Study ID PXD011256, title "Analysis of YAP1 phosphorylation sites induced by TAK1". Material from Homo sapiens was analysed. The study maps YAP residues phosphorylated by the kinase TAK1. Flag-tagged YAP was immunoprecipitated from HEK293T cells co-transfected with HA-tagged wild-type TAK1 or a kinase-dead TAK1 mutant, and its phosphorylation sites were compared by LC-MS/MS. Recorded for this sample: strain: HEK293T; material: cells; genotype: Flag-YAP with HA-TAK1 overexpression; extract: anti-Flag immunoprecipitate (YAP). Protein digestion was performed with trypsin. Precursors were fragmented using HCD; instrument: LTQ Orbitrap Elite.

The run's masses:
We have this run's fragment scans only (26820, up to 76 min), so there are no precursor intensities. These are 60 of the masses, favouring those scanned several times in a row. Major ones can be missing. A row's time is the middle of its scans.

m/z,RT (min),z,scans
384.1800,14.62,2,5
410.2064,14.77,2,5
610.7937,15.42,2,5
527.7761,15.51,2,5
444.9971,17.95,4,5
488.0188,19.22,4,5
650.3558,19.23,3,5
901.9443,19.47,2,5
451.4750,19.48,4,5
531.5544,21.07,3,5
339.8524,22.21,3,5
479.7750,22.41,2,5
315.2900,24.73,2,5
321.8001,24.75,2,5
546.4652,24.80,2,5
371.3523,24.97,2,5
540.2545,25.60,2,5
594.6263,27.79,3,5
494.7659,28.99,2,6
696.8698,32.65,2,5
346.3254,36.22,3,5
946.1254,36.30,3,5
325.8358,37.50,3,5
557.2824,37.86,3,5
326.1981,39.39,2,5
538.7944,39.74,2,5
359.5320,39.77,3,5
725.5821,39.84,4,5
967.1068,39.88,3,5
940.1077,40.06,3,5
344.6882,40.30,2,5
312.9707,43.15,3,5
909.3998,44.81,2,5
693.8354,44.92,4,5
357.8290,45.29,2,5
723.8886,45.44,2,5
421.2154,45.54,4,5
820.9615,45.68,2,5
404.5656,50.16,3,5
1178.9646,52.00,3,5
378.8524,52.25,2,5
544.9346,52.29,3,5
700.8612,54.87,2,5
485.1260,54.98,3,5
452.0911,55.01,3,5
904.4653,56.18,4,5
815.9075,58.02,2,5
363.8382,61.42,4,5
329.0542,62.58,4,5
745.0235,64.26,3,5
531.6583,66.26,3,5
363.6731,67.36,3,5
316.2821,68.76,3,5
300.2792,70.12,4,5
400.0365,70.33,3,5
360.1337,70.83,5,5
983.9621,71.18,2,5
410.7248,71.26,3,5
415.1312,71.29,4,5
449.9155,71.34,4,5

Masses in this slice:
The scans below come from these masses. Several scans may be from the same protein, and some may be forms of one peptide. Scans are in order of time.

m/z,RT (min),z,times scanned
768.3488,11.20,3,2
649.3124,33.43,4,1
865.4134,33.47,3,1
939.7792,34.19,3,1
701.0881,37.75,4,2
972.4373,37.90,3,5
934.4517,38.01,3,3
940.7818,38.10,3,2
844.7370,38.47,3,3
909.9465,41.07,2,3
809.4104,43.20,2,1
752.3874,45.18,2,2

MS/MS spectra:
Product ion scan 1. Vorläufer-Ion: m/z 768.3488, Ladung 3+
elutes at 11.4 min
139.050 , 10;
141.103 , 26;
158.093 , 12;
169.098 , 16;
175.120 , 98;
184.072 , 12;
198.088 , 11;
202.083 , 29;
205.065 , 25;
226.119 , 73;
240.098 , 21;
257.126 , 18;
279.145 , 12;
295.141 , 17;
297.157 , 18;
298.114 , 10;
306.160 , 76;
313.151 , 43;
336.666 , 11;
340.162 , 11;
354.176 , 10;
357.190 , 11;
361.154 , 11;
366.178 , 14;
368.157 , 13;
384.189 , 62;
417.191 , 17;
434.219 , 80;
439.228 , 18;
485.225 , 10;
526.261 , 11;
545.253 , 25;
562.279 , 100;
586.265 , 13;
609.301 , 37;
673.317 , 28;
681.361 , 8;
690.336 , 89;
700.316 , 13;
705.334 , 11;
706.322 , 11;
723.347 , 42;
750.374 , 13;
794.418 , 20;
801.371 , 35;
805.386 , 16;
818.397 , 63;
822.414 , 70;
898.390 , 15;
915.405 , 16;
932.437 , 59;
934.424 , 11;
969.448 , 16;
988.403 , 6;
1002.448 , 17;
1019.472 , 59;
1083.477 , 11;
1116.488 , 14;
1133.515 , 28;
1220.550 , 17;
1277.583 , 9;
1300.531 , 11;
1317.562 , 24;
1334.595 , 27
Peak identities: 141.103 a2; 158.093 y1-NH3; 169.098 b2; 175.120 y1; 184.072 int(SN-H2O); 202.083 int(SN); 205.065 int(M(+15.99)G); 226.119 int(PQ); 257.126 int(QQ); 279.145 b3-H2O; 295.141 int(PQS-H2O); 297.157 b3; 306.160 y2; 313.151 int(PQS); 340.162 int(PQGG); 361.154 int(GGVM(+15.99)); 366.178 b4-H2O; 384.189 b4; 417.191 y3-NH3; 434.219 y3; 439.228 int(PQGGV); 545.253 y4-NH3; 562.279 y4; 586.265 int(PQGGVM(+15.99)); 609.301 b6; 673.317 y5-NH3; 690.336 y5; 705.334 b8-H2O; 706.322 b8-NH3; 723.347 b8; 794.418 a9; 801.371 y6-NH3; 805.386 b9-NH3; 818.397 y6; 822.414 b9; 915.405 y7-NH3; 932.437 y7; 969.448 b10; 1002.448 y8-NH3; 1019.472 y8; 1133.515 y9; 1220.550 y10; 1317.562 y12-NH3; 1334.595 y12
Sequences that fit:
  APQSPQGGVM(+15.99)GGSNSNQQQQMR: high
Protein: Transcriptional coactivator YAP1 (YAP1, P46937)

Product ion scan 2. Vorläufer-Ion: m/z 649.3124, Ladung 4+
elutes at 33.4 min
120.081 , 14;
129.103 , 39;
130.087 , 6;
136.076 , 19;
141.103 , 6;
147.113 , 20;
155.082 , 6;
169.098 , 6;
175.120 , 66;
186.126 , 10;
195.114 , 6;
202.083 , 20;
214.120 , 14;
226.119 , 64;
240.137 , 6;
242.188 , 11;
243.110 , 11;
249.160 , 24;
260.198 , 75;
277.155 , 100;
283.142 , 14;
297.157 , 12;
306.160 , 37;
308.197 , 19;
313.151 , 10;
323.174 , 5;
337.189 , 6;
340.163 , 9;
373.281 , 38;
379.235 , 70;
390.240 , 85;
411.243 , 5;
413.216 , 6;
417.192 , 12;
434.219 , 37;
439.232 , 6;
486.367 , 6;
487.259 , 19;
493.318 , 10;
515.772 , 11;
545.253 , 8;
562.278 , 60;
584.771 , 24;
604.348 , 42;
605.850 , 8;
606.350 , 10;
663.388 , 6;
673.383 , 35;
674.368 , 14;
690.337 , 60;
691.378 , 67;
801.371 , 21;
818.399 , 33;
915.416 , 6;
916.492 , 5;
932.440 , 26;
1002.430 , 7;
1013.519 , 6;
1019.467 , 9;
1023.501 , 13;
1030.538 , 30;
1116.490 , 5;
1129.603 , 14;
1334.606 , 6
Compared with scan 1, this peptide measures about 291.20 Da heavier. The peaks in common include scan 1's y1, y2, y3, y4, y5, y6, y7 and y8.
Peak identities: 141.103 int(AP-CO); 169.098 int(AP); 175.120 y1; 195.114 b2; 202.083 int(SN); 214.120 int(GGV); 226.119 int(PQ); 243.110 int(NQ); 283.142 int(PQG); 297.157 int(APQ); 306.160 y2; 308.197 b3; 313.151 int(PQS); 340.163 int(PQGG); 379.235 b4; 417.192 y3-NH3; 434.219 y3; 439.232 int(PQGGV); 545.253 y4-NH3; 562.278 y4; 604.348 b6; 663.388 a7; 690.337 y5; 691.378 b7; 801.371 y6-NH3; 818.399 y6; 915.416 y7-NH3; 916.492 b9; 932.440 y7; 1019.467 y8; 1030.538 b11; 1116.490 y9-NH3; 1129.603 b12
Sequences that fit:
  PPLAPQSPQGGVMGGSNSNQQQQMR: high
Protein: Transcriptional coactivator YAP1 (YAP1, P46937)

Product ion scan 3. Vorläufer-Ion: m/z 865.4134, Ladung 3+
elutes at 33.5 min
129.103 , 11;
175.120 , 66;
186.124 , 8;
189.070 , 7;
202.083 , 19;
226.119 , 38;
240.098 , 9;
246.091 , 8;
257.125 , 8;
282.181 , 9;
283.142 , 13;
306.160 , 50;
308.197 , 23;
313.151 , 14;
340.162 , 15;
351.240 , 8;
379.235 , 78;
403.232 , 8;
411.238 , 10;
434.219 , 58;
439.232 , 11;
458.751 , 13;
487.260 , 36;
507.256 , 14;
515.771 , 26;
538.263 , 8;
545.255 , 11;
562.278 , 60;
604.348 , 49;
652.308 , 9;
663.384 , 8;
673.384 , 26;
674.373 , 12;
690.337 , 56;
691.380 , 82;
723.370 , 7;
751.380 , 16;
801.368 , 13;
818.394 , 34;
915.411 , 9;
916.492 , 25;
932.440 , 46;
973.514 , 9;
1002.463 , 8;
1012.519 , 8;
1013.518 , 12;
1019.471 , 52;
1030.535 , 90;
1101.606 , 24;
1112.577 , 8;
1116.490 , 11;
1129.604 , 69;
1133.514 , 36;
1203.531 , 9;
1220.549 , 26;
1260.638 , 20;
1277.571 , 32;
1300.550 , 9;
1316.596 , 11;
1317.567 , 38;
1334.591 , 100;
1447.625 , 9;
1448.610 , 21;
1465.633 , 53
The same neutral mass as scan 2, in a different charge state and at about the same time. Shared peaks include scan 2's y1, y2, y3, y4, y5, y6, y7 and y8.
Peak identities: 175.120 y1; 189.070 int(MG); 202.083 int(SN); 226.119 int(PQ); 246.091 int(MGG); 257.125 int(QQ); 282.181 int(PLA); 283.142 int(PQG); 306.160 y2; 308.197 b3; 313.151 int(PQS); 340.162 int(PQGG); 351.240 a4; 379.235 b4; 434.219 y3; 439.232 int(PQGGV); 538.263 int(PQSPQ); 545.255 y4-NH3; 562.278 y4; 604.348 b6; 663.384 a7; 690.337 y5; 691.380 b7; 801.368 y6-NH3; 818.394 y6; 915.411 y7-NH3; 916.492 b9; 932.440 y7; 973.514 b10; 1012.519 b11-H2O; 1013.518 b11-NH3; 1019.471 y8; 1030.535 b11; 1101.606 a12; 1112.577 b12-NH3; 1116.490 y9-NH3; 1129.604 b12; 1133.514 y9; 1203.531 y10-NH3; 1220.549 y10; 1260.638 b13; 1277.571 y11; 1317.567 y12-NH3; 1334.591 y12; 1447.625 y13-H2O; 1448.610 y13-NH3; 1465.633 y13
Sequences that fit:
  PPLAPQSPQGGVMGGSNSNQQQQMR: high
Protein: Transcriptional coactivator YAP1 (YAP1, P46937)

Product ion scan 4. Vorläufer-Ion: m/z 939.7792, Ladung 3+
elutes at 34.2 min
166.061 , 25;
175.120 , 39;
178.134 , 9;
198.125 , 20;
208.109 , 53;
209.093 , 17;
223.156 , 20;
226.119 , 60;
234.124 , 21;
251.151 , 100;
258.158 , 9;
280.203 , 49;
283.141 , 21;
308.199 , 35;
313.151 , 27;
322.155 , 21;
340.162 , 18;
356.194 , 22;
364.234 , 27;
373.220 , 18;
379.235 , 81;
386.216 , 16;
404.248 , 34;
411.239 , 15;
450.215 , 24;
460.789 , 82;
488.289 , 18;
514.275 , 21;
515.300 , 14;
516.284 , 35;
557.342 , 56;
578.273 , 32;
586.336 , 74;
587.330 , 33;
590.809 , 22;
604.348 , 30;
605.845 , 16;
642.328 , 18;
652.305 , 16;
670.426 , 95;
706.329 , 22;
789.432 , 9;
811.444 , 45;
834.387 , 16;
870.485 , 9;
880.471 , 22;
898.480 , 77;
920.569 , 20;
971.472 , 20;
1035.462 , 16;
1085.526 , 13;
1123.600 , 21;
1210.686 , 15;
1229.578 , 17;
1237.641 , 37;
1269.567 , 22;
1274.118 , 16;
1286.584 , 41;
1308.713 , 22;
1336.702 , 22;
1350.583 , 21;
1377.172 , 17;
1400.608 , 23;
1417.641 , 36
Compared with scan 1, this peptide measures about 514.29 Da heavier. Recurring here: scan 1's y1. Shifted by that mass: that scan's b4 to 898.480 (b9 here), b6 to 1123.600 (b11 here), b8 to 1237.641 (b13 here), b9 to 1336.702 (b14 here).
Peak identities: 175.120 y1; 198.125 a2; 208.109 b2-H2O; 209.093 b2-NH3; 226.119 b2; 258.158 y2-CH4SO; 283.141 int(PQG); 308.199 int(PPL); 322.155 y2; 340.162 int(PQGG); 379.235 int(PPLA); 386.216 y3-CH4SO; 450.215 y3; 514.275 y4-CH4SO; 515.300 b5-H2O; 516.284 b5-NH3; 578.273 y4; 586.336 b6-H2O; 604.348 b6; 706.329 y5; 811.444 b8-H2O; 834.387 y6; 870.485 a9; 880.471 b9-H2O; 898.480 b9; 971.472 y8-CH4SO; 1035.462 y8; 1123.600 b11; 1237.641 b13; 1286.584 y12-CH4SO; 1308.713 a14; 1336.702 b14; 1350.583 y12
Sequences that fit:
  QPPPLAPQS(-18.01)PQGGVMGGSNSNQQQQM(+15.99)R: fairly high
Protein: Transcriptional coactivator YAP1 (YAP1, P46937)

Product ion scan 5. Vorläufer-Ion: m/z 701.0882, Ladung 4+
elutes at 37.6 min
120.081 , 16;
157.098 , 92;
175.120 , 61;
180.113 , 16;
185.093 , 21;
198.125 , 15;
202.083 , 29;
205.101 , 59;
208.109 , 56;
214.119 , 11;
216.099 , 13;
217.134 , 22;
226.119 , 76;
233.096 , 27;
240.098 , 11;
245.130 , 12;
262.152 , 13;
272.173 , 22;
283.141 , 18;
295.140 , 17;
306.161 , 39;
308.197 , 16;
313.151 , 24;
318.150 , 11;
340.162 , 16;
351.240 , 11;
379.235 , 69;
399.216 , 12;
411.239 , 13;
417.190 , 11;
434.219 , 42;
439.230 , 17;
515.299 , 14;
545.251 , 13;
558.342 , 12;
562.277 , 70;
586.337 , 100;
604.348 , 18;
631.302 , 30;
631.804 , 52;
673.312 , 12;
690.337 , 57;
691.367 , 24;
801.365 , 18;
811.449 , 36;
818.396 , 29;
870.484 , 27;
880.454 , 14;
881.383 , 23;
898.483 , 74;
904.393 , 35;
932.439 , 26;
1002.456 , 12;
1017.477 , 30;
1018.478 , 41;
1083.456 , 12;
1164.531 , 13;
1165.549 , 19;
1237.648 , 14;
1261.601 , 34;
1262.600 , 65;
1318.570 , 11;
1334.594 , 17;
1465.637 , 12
Compared with scan 4, this peptide measures about 15.99 Da lighter. Recurring here: scan 4's b2, b6, b9, b13 and y1. Shifted by that mass: that scan's y2 to 306.161, y3 to 434.219, y4 to 562.277, y5 to 690.337, y6 to 818.396.
Peak identities: 157.098 int(GV); 175.120 y1; 198.125 a2; 202.083 int(SN); 208.109 b2-H2O; 214.119 int(GGV); 226.119 b2; 283.141 int(PQG); 295.140 int(PQS(-18.01)); 306.161 y2; 308.197 int(PPL); 340.162 int(PQGG); 379.235 int(PPLA); 417.190 y3-NH3; 434.219 y3; 439.230 int(PQGGV); 515.299 b5-H2O; 545.251 y4-NH3; 562.277 y4; 586.337 b6-H2O; 604.348 b6; 673.312 y5-NH3; 690.337 y5; 801.365 y6-NH3; 811.449 b8-H2O; 818.396 y6; 870.484 a9; 898.483 b9; 932.439 y7; 1002.456 y8-NH3; 1237.648 b13; 1334.594 y12; 1465.637 y13
Sequences that fit:
  QPPPLAPQS(-18.01)PQGGVMGGSNSNQQQQMR: medium
  QPPPLAPQSPQGGVMGGS(-18.01)NSNQQQQMR: very low
Protein: Transcriptional coactivator YAP1 (YAP1, P46937), if the peptide is right

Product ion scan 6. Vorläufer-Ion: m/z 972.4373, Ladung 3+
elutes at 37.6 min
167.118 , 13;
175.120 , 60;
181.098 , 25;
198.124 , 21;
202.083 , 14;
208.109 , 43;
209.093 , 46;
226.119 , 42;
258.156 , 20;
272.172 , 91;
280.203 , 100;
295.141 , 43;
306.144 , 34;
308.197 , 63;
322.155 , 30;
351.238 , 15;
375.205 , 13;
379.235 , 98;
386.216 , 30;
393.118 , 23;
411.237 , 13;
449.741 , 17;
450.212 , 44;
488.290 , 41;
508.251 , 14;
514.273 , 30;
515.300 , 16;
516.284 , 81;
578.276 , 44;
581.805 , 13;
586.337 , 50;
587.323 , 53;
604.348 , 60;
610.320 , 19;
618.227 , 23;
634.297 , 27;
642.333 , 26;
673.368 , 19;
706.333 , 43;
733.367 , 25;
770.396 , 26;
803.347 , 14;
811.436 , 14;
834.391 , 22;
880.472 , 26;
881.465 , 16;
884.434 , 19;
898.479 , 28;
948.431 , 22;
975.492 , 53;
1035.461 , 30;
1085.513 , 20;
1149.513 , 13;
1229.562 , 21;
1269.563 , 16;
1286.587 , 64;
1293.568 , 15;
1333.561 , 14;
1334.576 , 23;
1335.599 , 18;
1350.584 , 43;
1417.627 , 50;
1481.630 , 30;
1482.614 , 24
Relative to scan 4, this peptide measures about 97.97 Da heavier. The peaks in common include scan 4's y1, y2, y3, y4, y5, y6, y8 and y12. Shifted by that mass: scan 4's b13 to 1335.599.
Peak identities: 175.120 y1; 198.124 a2; 202.083 int(SN); 208.109 b2-H2O; 209.093 b2-NH3; 226.119 b2; 258.156 y2-CH4SO; 306.144 b3-NH3; 308.197 int(PPL); 322.155 y2; 379.235 int(PPLA); 386.216 y3-CH4SO; 393.118 int(PQS(+79.97)); 450.212 y3; 514.273 y4-CH4SO; 515.300 b5-H2O; 516.284 b5-NH3; 578.276 y4; 586.337 b6-H2O; 587.323 b6-NH3; 604.348 b6; 618.227 int(PQS(+79.97)PQ); 642.333 y5-CH4SO; 706.333 y5; 770.396 y6-CH4SO; 834.391 y6; 884.434 y7-CH4SO; 898.479 b9-H3PO4; 948.431 y7; 1035.461 y8; 1085.513 y9-CH4SO; 1149.513 y9; 1229.562 y11-CH4SO; 1286.587 y12-CH4SO; 1293.568 y11; 1333.561 y12-NH3; 1334.576 y12-NH3 iso1; 1335.599 b13; 1350.584 y12; 1417.627 y13-CH4SO; 1481.630 y13
Sequences that fit:
  QPPPLAPQS(+79.97)PQGGVMGGSNSNQQQQM(+15.99)R: fairly high
Protein: Transcriptional coactivator YAP1 (YAP1, P46937)

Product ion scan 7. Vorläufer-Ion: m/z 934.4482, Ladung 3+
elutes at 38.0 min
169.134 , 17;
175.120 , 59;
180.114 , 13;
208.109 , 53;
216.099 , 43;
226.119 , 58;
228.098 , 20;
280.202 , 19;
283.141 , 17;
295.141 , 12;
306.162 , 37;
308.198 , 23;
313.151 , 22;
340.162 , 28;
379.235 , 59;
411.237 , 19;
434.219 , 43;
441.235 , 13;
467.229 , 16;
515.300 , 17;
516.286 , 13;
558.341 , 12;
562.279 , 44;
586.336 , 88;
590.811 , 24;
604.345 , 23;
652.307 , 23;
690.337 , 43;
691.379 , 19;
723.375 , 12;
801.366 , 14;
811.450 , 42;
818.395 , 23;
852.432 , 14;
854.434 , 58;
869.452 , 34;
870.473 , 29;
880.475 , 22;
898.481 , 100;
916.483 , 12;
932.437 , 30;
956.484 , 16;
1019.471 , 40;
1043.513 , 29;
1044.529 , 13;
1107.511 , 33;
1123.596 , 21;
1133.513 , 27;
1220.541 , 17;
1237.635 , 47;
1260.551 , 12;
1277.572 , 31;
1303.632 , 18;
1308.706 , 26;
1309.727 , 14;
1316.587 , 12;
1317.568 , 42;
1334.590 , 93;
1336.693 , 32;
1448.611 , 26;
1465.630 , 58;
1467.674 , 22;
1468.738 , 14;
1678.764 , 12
Against scan 4, the neutral mass is about 15.99 Da lighter. Recurring here: scan 4's b2, b6, b9, b11, b13, b14 and y1. Shifted by that mass: that scan's y2 to 306.162, y3 to 434.219, y4 to 562.279, y5 to 690.337, y6 to 818.395.
Peak identities: 175.120 y1; 208.109 b2-H2O; 226.119 b2; 283.141 int(PQG); 295.141 int(PQS(-18.01)); 306.162 y2; 308.198 int(PPL); 340.162 int(PQGG); 379.235 int(PPLA); 434.219 y3; 515.300 b5-H2O; 516.286 b5-NH3; 562.279 y4; 586.336 b6-H2O; 604.345 b6; 690.337 y5; 801.366 y6-NH3; 811.450 b8-H2O; 818.395 y6; 880.475 b9-H2O; 898.481 b9; 932.437 y7; 1019.471 y8; 1123.596 b11; 1133.513 y9; 1220.541 y10; 1237.635 b13; 1260.551 y11-NH3; 1277.572 y11; 1308.706 a14; 1316.587 y12-H2O; 1317.568 y12-NH3; 1334.590 y12; 1336.693 b14; 1448.611 y13-NH3; 1465.630 y13
Sequences that fit:
  QPPPLAPQS(-18.01)PQGGVMGGSNSNQQQQMR: medium
Protein: Transcriptional coactivator YAP1 (YAP1, P46937), if the peptide is right

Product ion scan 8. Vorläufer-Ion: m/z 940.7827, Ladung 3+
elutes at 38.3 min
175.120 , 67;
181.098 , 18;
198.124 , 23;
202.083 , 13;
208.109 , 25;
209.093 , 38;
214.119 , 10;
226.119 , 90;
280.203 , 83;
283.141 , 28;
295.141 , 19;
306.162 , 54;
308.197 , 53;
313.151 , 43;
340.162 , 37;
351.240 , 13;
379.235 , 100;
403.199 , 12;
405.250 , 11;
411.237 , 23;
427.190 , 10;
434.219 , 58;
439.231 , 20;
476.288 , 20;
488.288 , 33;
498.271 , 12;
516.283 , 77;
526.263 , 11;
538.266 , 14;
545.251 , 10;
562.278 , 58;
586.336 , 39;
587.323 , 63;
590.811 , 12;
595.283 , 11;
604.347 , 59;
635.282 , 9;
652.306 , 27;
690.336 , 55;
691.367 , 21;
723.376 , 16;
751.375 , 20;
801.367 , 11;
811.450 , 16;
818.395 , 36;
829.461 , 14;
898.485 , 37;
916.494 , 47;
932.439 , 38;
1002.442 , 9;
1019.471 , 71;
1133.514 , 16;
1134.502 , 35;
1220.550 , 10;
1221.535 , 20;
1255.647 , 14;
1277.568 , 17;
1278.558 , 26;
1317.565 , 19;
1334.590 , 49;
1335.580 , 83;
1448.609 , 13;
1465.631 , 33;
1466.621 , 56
Peak identities: 175.120 y1; 198.124 a2; 202.083 int(SN); 208.109 b2-H2O; 209.093 b2-NH3; 214.119 int(GGV); 226.119 b2; 283.141 int(PQG); 295.141 int(PQS-H2O); 306.162 y2; 308.197 int(PPL); 313.151 int(PQS); 340.162 int(PQGG); 379.235 int(PPLA); 403.199 b4-NH3; 405.250 int(PPPL); 434.219 y3; 439.231 int(PQGGV); 476.288 int(PPPLA); 516.283 b5-NH3; 538.266 int(PQSPQ); 545.251 y4-NH3; 562.278 y4; 586.336 b6-H2O; 587.323 b6-NH3; 595.283 int(PQSPQG); 604.347 b6; 690.336 y5; 801.367 y6-NH3; 811.450 b8-H2O; 818.395 y6; 829.461 b8; 898.485 b9-H2O; 916.494 b9; 932.439 y7; 1002.442 y8-NH3; 1019.471 y8; 1133.514 y9; 1220.550 y10; 1255.647 b13; 1277.568 y11; 1317.565 y12-NH3; 1334.590 y12; 1448.609 y13-NH3; 1465.631 y13
Sequences that fit:
  QPPPLAPQSPQGGVMGGSNSNQQQQMR with an M+1 precursor: medium
  QPPPLAPQSPQGGVMGGSN(+0.98)SNQQQQMR: very low
Protein: Transcriptional coactivator YAP1 (YAP1, P46937)

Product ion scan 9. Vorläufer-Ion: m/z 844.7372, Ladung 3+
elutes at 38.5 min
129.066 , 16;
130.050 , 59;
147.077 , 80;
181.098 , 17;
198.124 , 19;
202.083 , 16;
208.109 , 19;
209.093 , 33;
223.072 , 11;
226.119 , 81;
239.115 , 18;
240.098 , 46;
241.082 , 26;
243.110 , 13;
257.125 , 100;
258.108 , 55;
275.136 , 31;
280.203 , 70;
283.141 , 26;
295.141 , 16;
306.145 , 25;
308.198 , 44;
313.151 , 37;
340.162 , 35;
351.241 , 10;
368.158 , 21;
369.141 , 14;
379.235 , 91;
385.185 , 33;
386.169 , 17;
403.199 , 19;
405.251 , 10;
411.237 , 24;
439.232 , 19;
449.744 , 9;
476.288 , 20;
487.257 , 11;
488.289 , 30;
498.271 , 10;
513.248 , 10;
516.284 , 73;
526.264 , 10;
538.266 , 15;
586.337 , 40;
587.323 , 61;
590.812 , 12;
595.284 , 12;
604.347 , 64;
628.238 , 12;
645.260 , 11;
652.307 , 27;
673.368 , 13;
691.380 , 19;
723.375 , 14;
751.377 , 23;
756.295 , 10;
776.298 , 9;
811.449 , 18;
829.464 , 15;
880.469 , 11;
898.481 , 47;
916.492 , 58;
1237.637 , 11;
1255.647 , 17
Peak identities: 129.066 y1-H2O; 130.050 y1-NH3; 147.077 y1; 198.124 a2; 202.083 int(SN); 208.109 b2-H2O; 209.093 b2-NH3; 226.119 b2; 243.110 int(NQ); 257.125 y2-H2O; 258.108 y2-NH3; 275.136 y2; 283.141 int(PQG); 295.141 int(PQS-H2O); 306.145 b3-NH3; 308.198 int(PPL); 313.151 int(PQS); 340.162 int(PQGG); 379.235 int(PPLA); 385.185 y3-H2O; 386.169 y3-NH3; 403.199 y3; 405.251 int(PPPL); 439.232 int(PQGGV); 476.288 int(PPPLA); 516.284 b5-NH3; 538.266 int(PQSPQ); 586.337 b6-H2O; 587.323 b6-NH3; 595.284 int(PQSPQG); 604.347 b6; 811.449 b8-H2O; 829.464 b8; 898.481 b9-H2O; 916.492 b9; 1237.637 b13-H2O; 1255.647 b13
Sequences that fit:
  QPPPLAPQSPQGGVMGGSNSNQQQQ: fairly high
Protein: Transcriptional coactivator YAP1 (YAP1, P46937)

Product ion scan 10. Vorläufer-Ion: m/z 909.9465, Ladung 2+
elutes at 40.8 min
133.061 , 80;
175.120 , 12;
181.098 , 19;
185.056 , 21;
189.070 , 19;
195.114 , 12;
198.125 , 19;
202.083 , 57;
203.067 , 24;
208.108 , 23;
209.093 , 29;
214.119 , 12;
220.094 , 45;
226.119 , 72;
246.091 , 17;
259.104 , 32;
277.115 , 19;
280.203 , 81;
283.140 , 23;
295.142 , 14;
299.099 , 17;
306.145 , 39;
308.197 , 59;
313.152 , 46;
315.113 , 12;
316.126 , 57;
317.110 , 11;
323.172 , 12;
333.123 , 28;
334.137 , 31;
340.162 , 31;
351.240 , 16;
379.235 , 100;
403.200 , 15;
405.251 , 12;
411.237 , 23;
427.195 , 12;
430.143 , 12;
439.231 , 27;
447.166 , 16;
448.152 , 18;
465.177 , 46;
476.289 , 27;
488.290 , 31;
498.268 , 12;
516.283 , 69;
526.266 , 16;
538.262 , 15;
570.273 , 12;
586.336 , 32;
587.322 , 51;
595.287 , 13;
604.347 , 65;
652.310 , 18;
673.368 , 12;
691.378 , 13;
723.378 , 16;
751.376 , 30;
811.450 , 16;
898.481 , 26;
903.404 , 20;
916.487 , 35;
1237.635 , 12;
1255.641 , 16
Against scan 9, the neutral mass is about 713.31 Da lighter. Shared peaks include that scan's b2, b6, b9 and b13.
Peak identities: 133.061 y1; 189.070 int(MG); 195.114 int(PP); 198.125 a2; 202.083 y2-H2O; 203.067 y2-NH3; 208.108 b2-H2O; 209.093 b2-NH3; 214.119 int(GGV); 220.094 y2; 226.119 b2; 246.091 int(MGG); 259.104 y3-H2O; 277.115 y3; 283.140 int(PQG); 295.142 int(PQS-H2O); 306.145 b3-NH3; 308.197 int(PPL); 313.152 int(PQS); 316.126 y4-H2O; 317.110 y4-NH3; 323.172 b3; 333.123 int(MGGS); 334.137 y4; 340.162 int(PQGG); 379.235 int(PPLA); 403.200 b4-NH3; 405.251 int(PPPL); 439.231 int(PQGGV); 447.166 y5-H2O; 448.152 y5-NH3; 465.177 y5; 476.289 int(PPPLA); 516.283 b5-NH3; 538.262 int(PQSPQ); 570.273 int(PQGGVM); 586.336 b6-H2O; 587.322 b6-NH3; 595.287 int(PQSPQG); 604.347 b6; 811.450 b8-H2O; 898.481 b9-H2O; 903.404 y10; 916.487 b9; 1237.635 b13-H2O; 1255.641 b13
Sequences that fit:
  QPPPLAPQSPQGGVMGGSN: high
Protein: Transcriptional coactivator YAP1 (YAP1, P46937)

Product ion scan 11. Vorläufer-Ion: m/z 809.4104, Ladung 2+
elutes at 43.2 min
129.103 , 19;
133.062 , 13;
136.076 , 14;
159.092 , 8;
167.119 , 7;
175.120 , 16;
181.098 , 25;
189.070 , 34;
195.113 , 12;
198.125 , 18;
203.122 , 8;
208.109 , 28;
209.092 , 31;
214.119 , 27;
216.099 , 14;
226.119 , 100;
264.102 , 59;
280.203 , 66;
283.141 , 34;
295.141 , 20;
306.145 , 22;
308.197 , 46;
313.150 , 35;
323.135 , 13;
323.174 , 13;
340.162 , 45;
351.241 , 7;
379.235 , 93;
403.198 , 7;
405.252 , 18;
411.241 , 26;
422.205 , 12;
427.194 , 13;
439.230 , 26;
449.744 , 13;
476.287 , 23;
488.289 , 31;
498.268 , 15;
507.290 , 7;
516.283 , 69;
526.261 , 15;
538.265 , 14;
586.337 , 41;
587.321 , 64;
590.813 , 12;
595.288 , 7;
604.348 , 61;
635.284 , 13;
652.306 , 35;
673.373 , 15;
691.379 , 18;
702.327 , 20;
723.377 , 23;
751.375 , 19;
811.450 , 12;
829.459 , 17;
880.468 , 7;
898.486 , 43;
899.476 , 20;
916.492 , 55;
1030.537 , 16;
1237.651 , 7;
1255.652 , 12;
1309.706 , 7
Compared with scan 10, this peptide measures about 201.07 Da lighter. Shared peaks include that scan's b2, b3, b6, b9 and b13. Shifted by that mass: scan 10's y4 to 133.062 (y2 here), y5 to 264.102 (y3 here), y10 to 702.327 (y8 here).
Peak identities: 133.062 y2; 167.119 int(PP-CO); 189.070 int(MG); 195.113 int(PP); 198.125 a2; 208.109 b2-H2O; 209.092 b2-NH3; 214.119 int(GGV); 216.099 int(QS); 226.119 b2; 264.102 y3; 283.141 int(PQG); 295.141 int(PQS-H2O); 306.145 b3-NH3; 308.197 int(PPL); 313.150 int(PQS); 323.174 b3; 340.162 int(PQGG); 379.235 int(PPLA); 403.198 b4-NH3; 405.252 int(PPPL); 439.230 int(PQGGV); 476.287 int(PPPLA); 516.283 b5-NH3; 538.265 int(PQSPQ); 586.337 b6-H2O; 587.321 b6-NH3; 595.288 int(PQSPQG); 604.348 b6; 702.327 y8; 811.450 b8-H2O; 829.459 b8; 898.486 b9-H2O; 899.476 b9-NH3; 916.492 b9; 1237.651 b13-H2O; 1255.652 b13
Sequences that fit:
  QPPPLAPQSPQGGVMGG: high
Protein: Transcriptional coactivator YAP1 (YAP1, P46937)

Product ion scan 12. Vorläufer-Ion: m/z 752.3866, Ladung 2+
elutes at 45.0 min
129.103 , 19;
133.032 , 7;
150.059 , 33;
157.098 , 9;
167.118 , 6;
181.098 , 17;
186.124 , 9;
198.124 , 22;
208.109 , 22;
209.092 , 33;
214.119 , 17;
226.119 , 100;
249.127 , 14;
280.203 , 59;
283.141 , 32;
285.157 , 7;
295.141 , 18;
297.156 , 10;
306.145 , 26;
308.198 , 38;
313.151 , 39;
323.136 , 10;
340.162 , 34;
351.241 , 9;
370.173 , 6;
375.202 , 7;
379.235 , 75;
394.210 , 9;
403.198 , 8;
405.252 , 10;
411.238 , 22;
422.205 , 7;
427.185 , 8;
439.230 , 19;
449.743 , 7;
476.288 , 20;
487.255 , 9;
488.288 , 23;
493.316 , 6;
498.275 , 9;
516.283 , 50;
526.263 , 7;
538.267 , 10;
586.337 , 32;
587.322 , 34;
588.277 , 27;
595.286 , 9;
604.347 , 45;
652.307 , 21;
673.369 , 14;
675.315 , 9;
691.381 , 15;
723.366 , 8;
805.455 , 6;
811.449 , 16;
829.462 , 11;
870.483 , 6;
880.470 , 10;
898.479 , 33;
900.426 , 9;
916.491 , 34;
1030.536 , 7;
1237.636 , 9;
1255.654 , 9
Compared with scan 11, this peptide measures about 114.05 Da lighter. Shared peaks include that scan's b2, b6, b8, b9 and b13. Moved by the same mass: scan 11's y3 to 150.059 (y1 here), y8 to 588.277 (y6 here).
Peak identities: 129.103 int(GV-CO); 150.059 y1; 157.098 int(GV); 198.124 a2; 208.109 b2-H2O; 209.092 b2-NH3; 214.119 int(GGV); 226.119 b2; 249.127 y2; 283.141 int(PQG); 295.141 int(PQS-H2O); 297.156 int(APQ); 306.145 y3; 308.198 int(PPL); 313.151 int(PQS); 340.162 int(PQGG); 370.173 int(SPQG); 379.235 int(PPLA); 403.198 b4-NH3; 405.252 int(PPPL); 439.230 int(PQGGV); 476.288 int(PPPLA); 516.283 b5-NH3; 538.267 int(PQSPQ); 586.337 b6-H2O; 587.322 b6-NH3; 588.277 y6; 595.286 int(PQSPQG); 604.347 b6; 675.315 y7; 811.449 b8-H2O; 829.462 b8; 898.479 b9-H2O; 900.426 y9; 916.491 b9; 1237.636 b13-H2O; 1255.654 b13
Sequences that fit:
  QPPPLAPQSPQGGVM: high
Protein: Transcriptional coactivator YAP1 (YAP1, P46937)

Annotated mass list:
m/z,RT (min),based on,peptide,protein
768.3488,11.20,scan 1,APQSPQGGVM(+15.99)GGSNSNQQQQMR,YAP1
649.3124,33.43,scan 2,PPLAPQSPQGGVMGGSNSNQQQQMR,YAP1
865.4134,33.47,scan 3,PPLAPQSPQGGVMGGSNSNQQQQMR,YAP1
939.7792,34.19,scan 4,QPPPLAPQS(-18.01)PQGGVMGGSNSNQQQQM(+15.99)R,YAP1
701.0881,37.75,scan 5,QPPPLAPQS(-18.01)PQGGVMGGSNSNQQQQMR (uncertain),"YAP1, if the peptide is right"
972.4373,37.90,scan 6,QPPPLAPQS(+79.97)PQGGVMGGSNSNQQQQM(+15.99)R,YAP1
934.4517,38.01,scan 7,QPPPLAPQS(-18.01)PQGGVMGGSNSNQQQQMR (uncertain),"YAP1, if the peptide is right"
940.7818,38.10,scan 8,QPPPLAPQSPQGGVMGGSNSNQQQQMR with an M+1 precursor (uncertain),YAP1
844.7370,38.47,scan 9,QPPPLAPQSPQGGVMGGSNSNQQQQ,YAP1
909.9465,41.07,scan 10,QPPPLAPQSPQGGVMGGSN,YAP1
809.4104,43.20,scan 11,QPPPLAPQSPQGGVMGG,YAP1
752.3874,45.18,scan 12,QPPPLAPQSPQGGVM,YAP1

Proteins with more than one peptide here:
- Scans 1, 2, 3, 4, 6, 8, 9, 10, 11 and 12: 7 peptides of Transcriptional coactivator YAP1 (YAP1, P46937). These scans cover residues 281-307 of its 504 residues. Scans 5 and 7 may belong here too.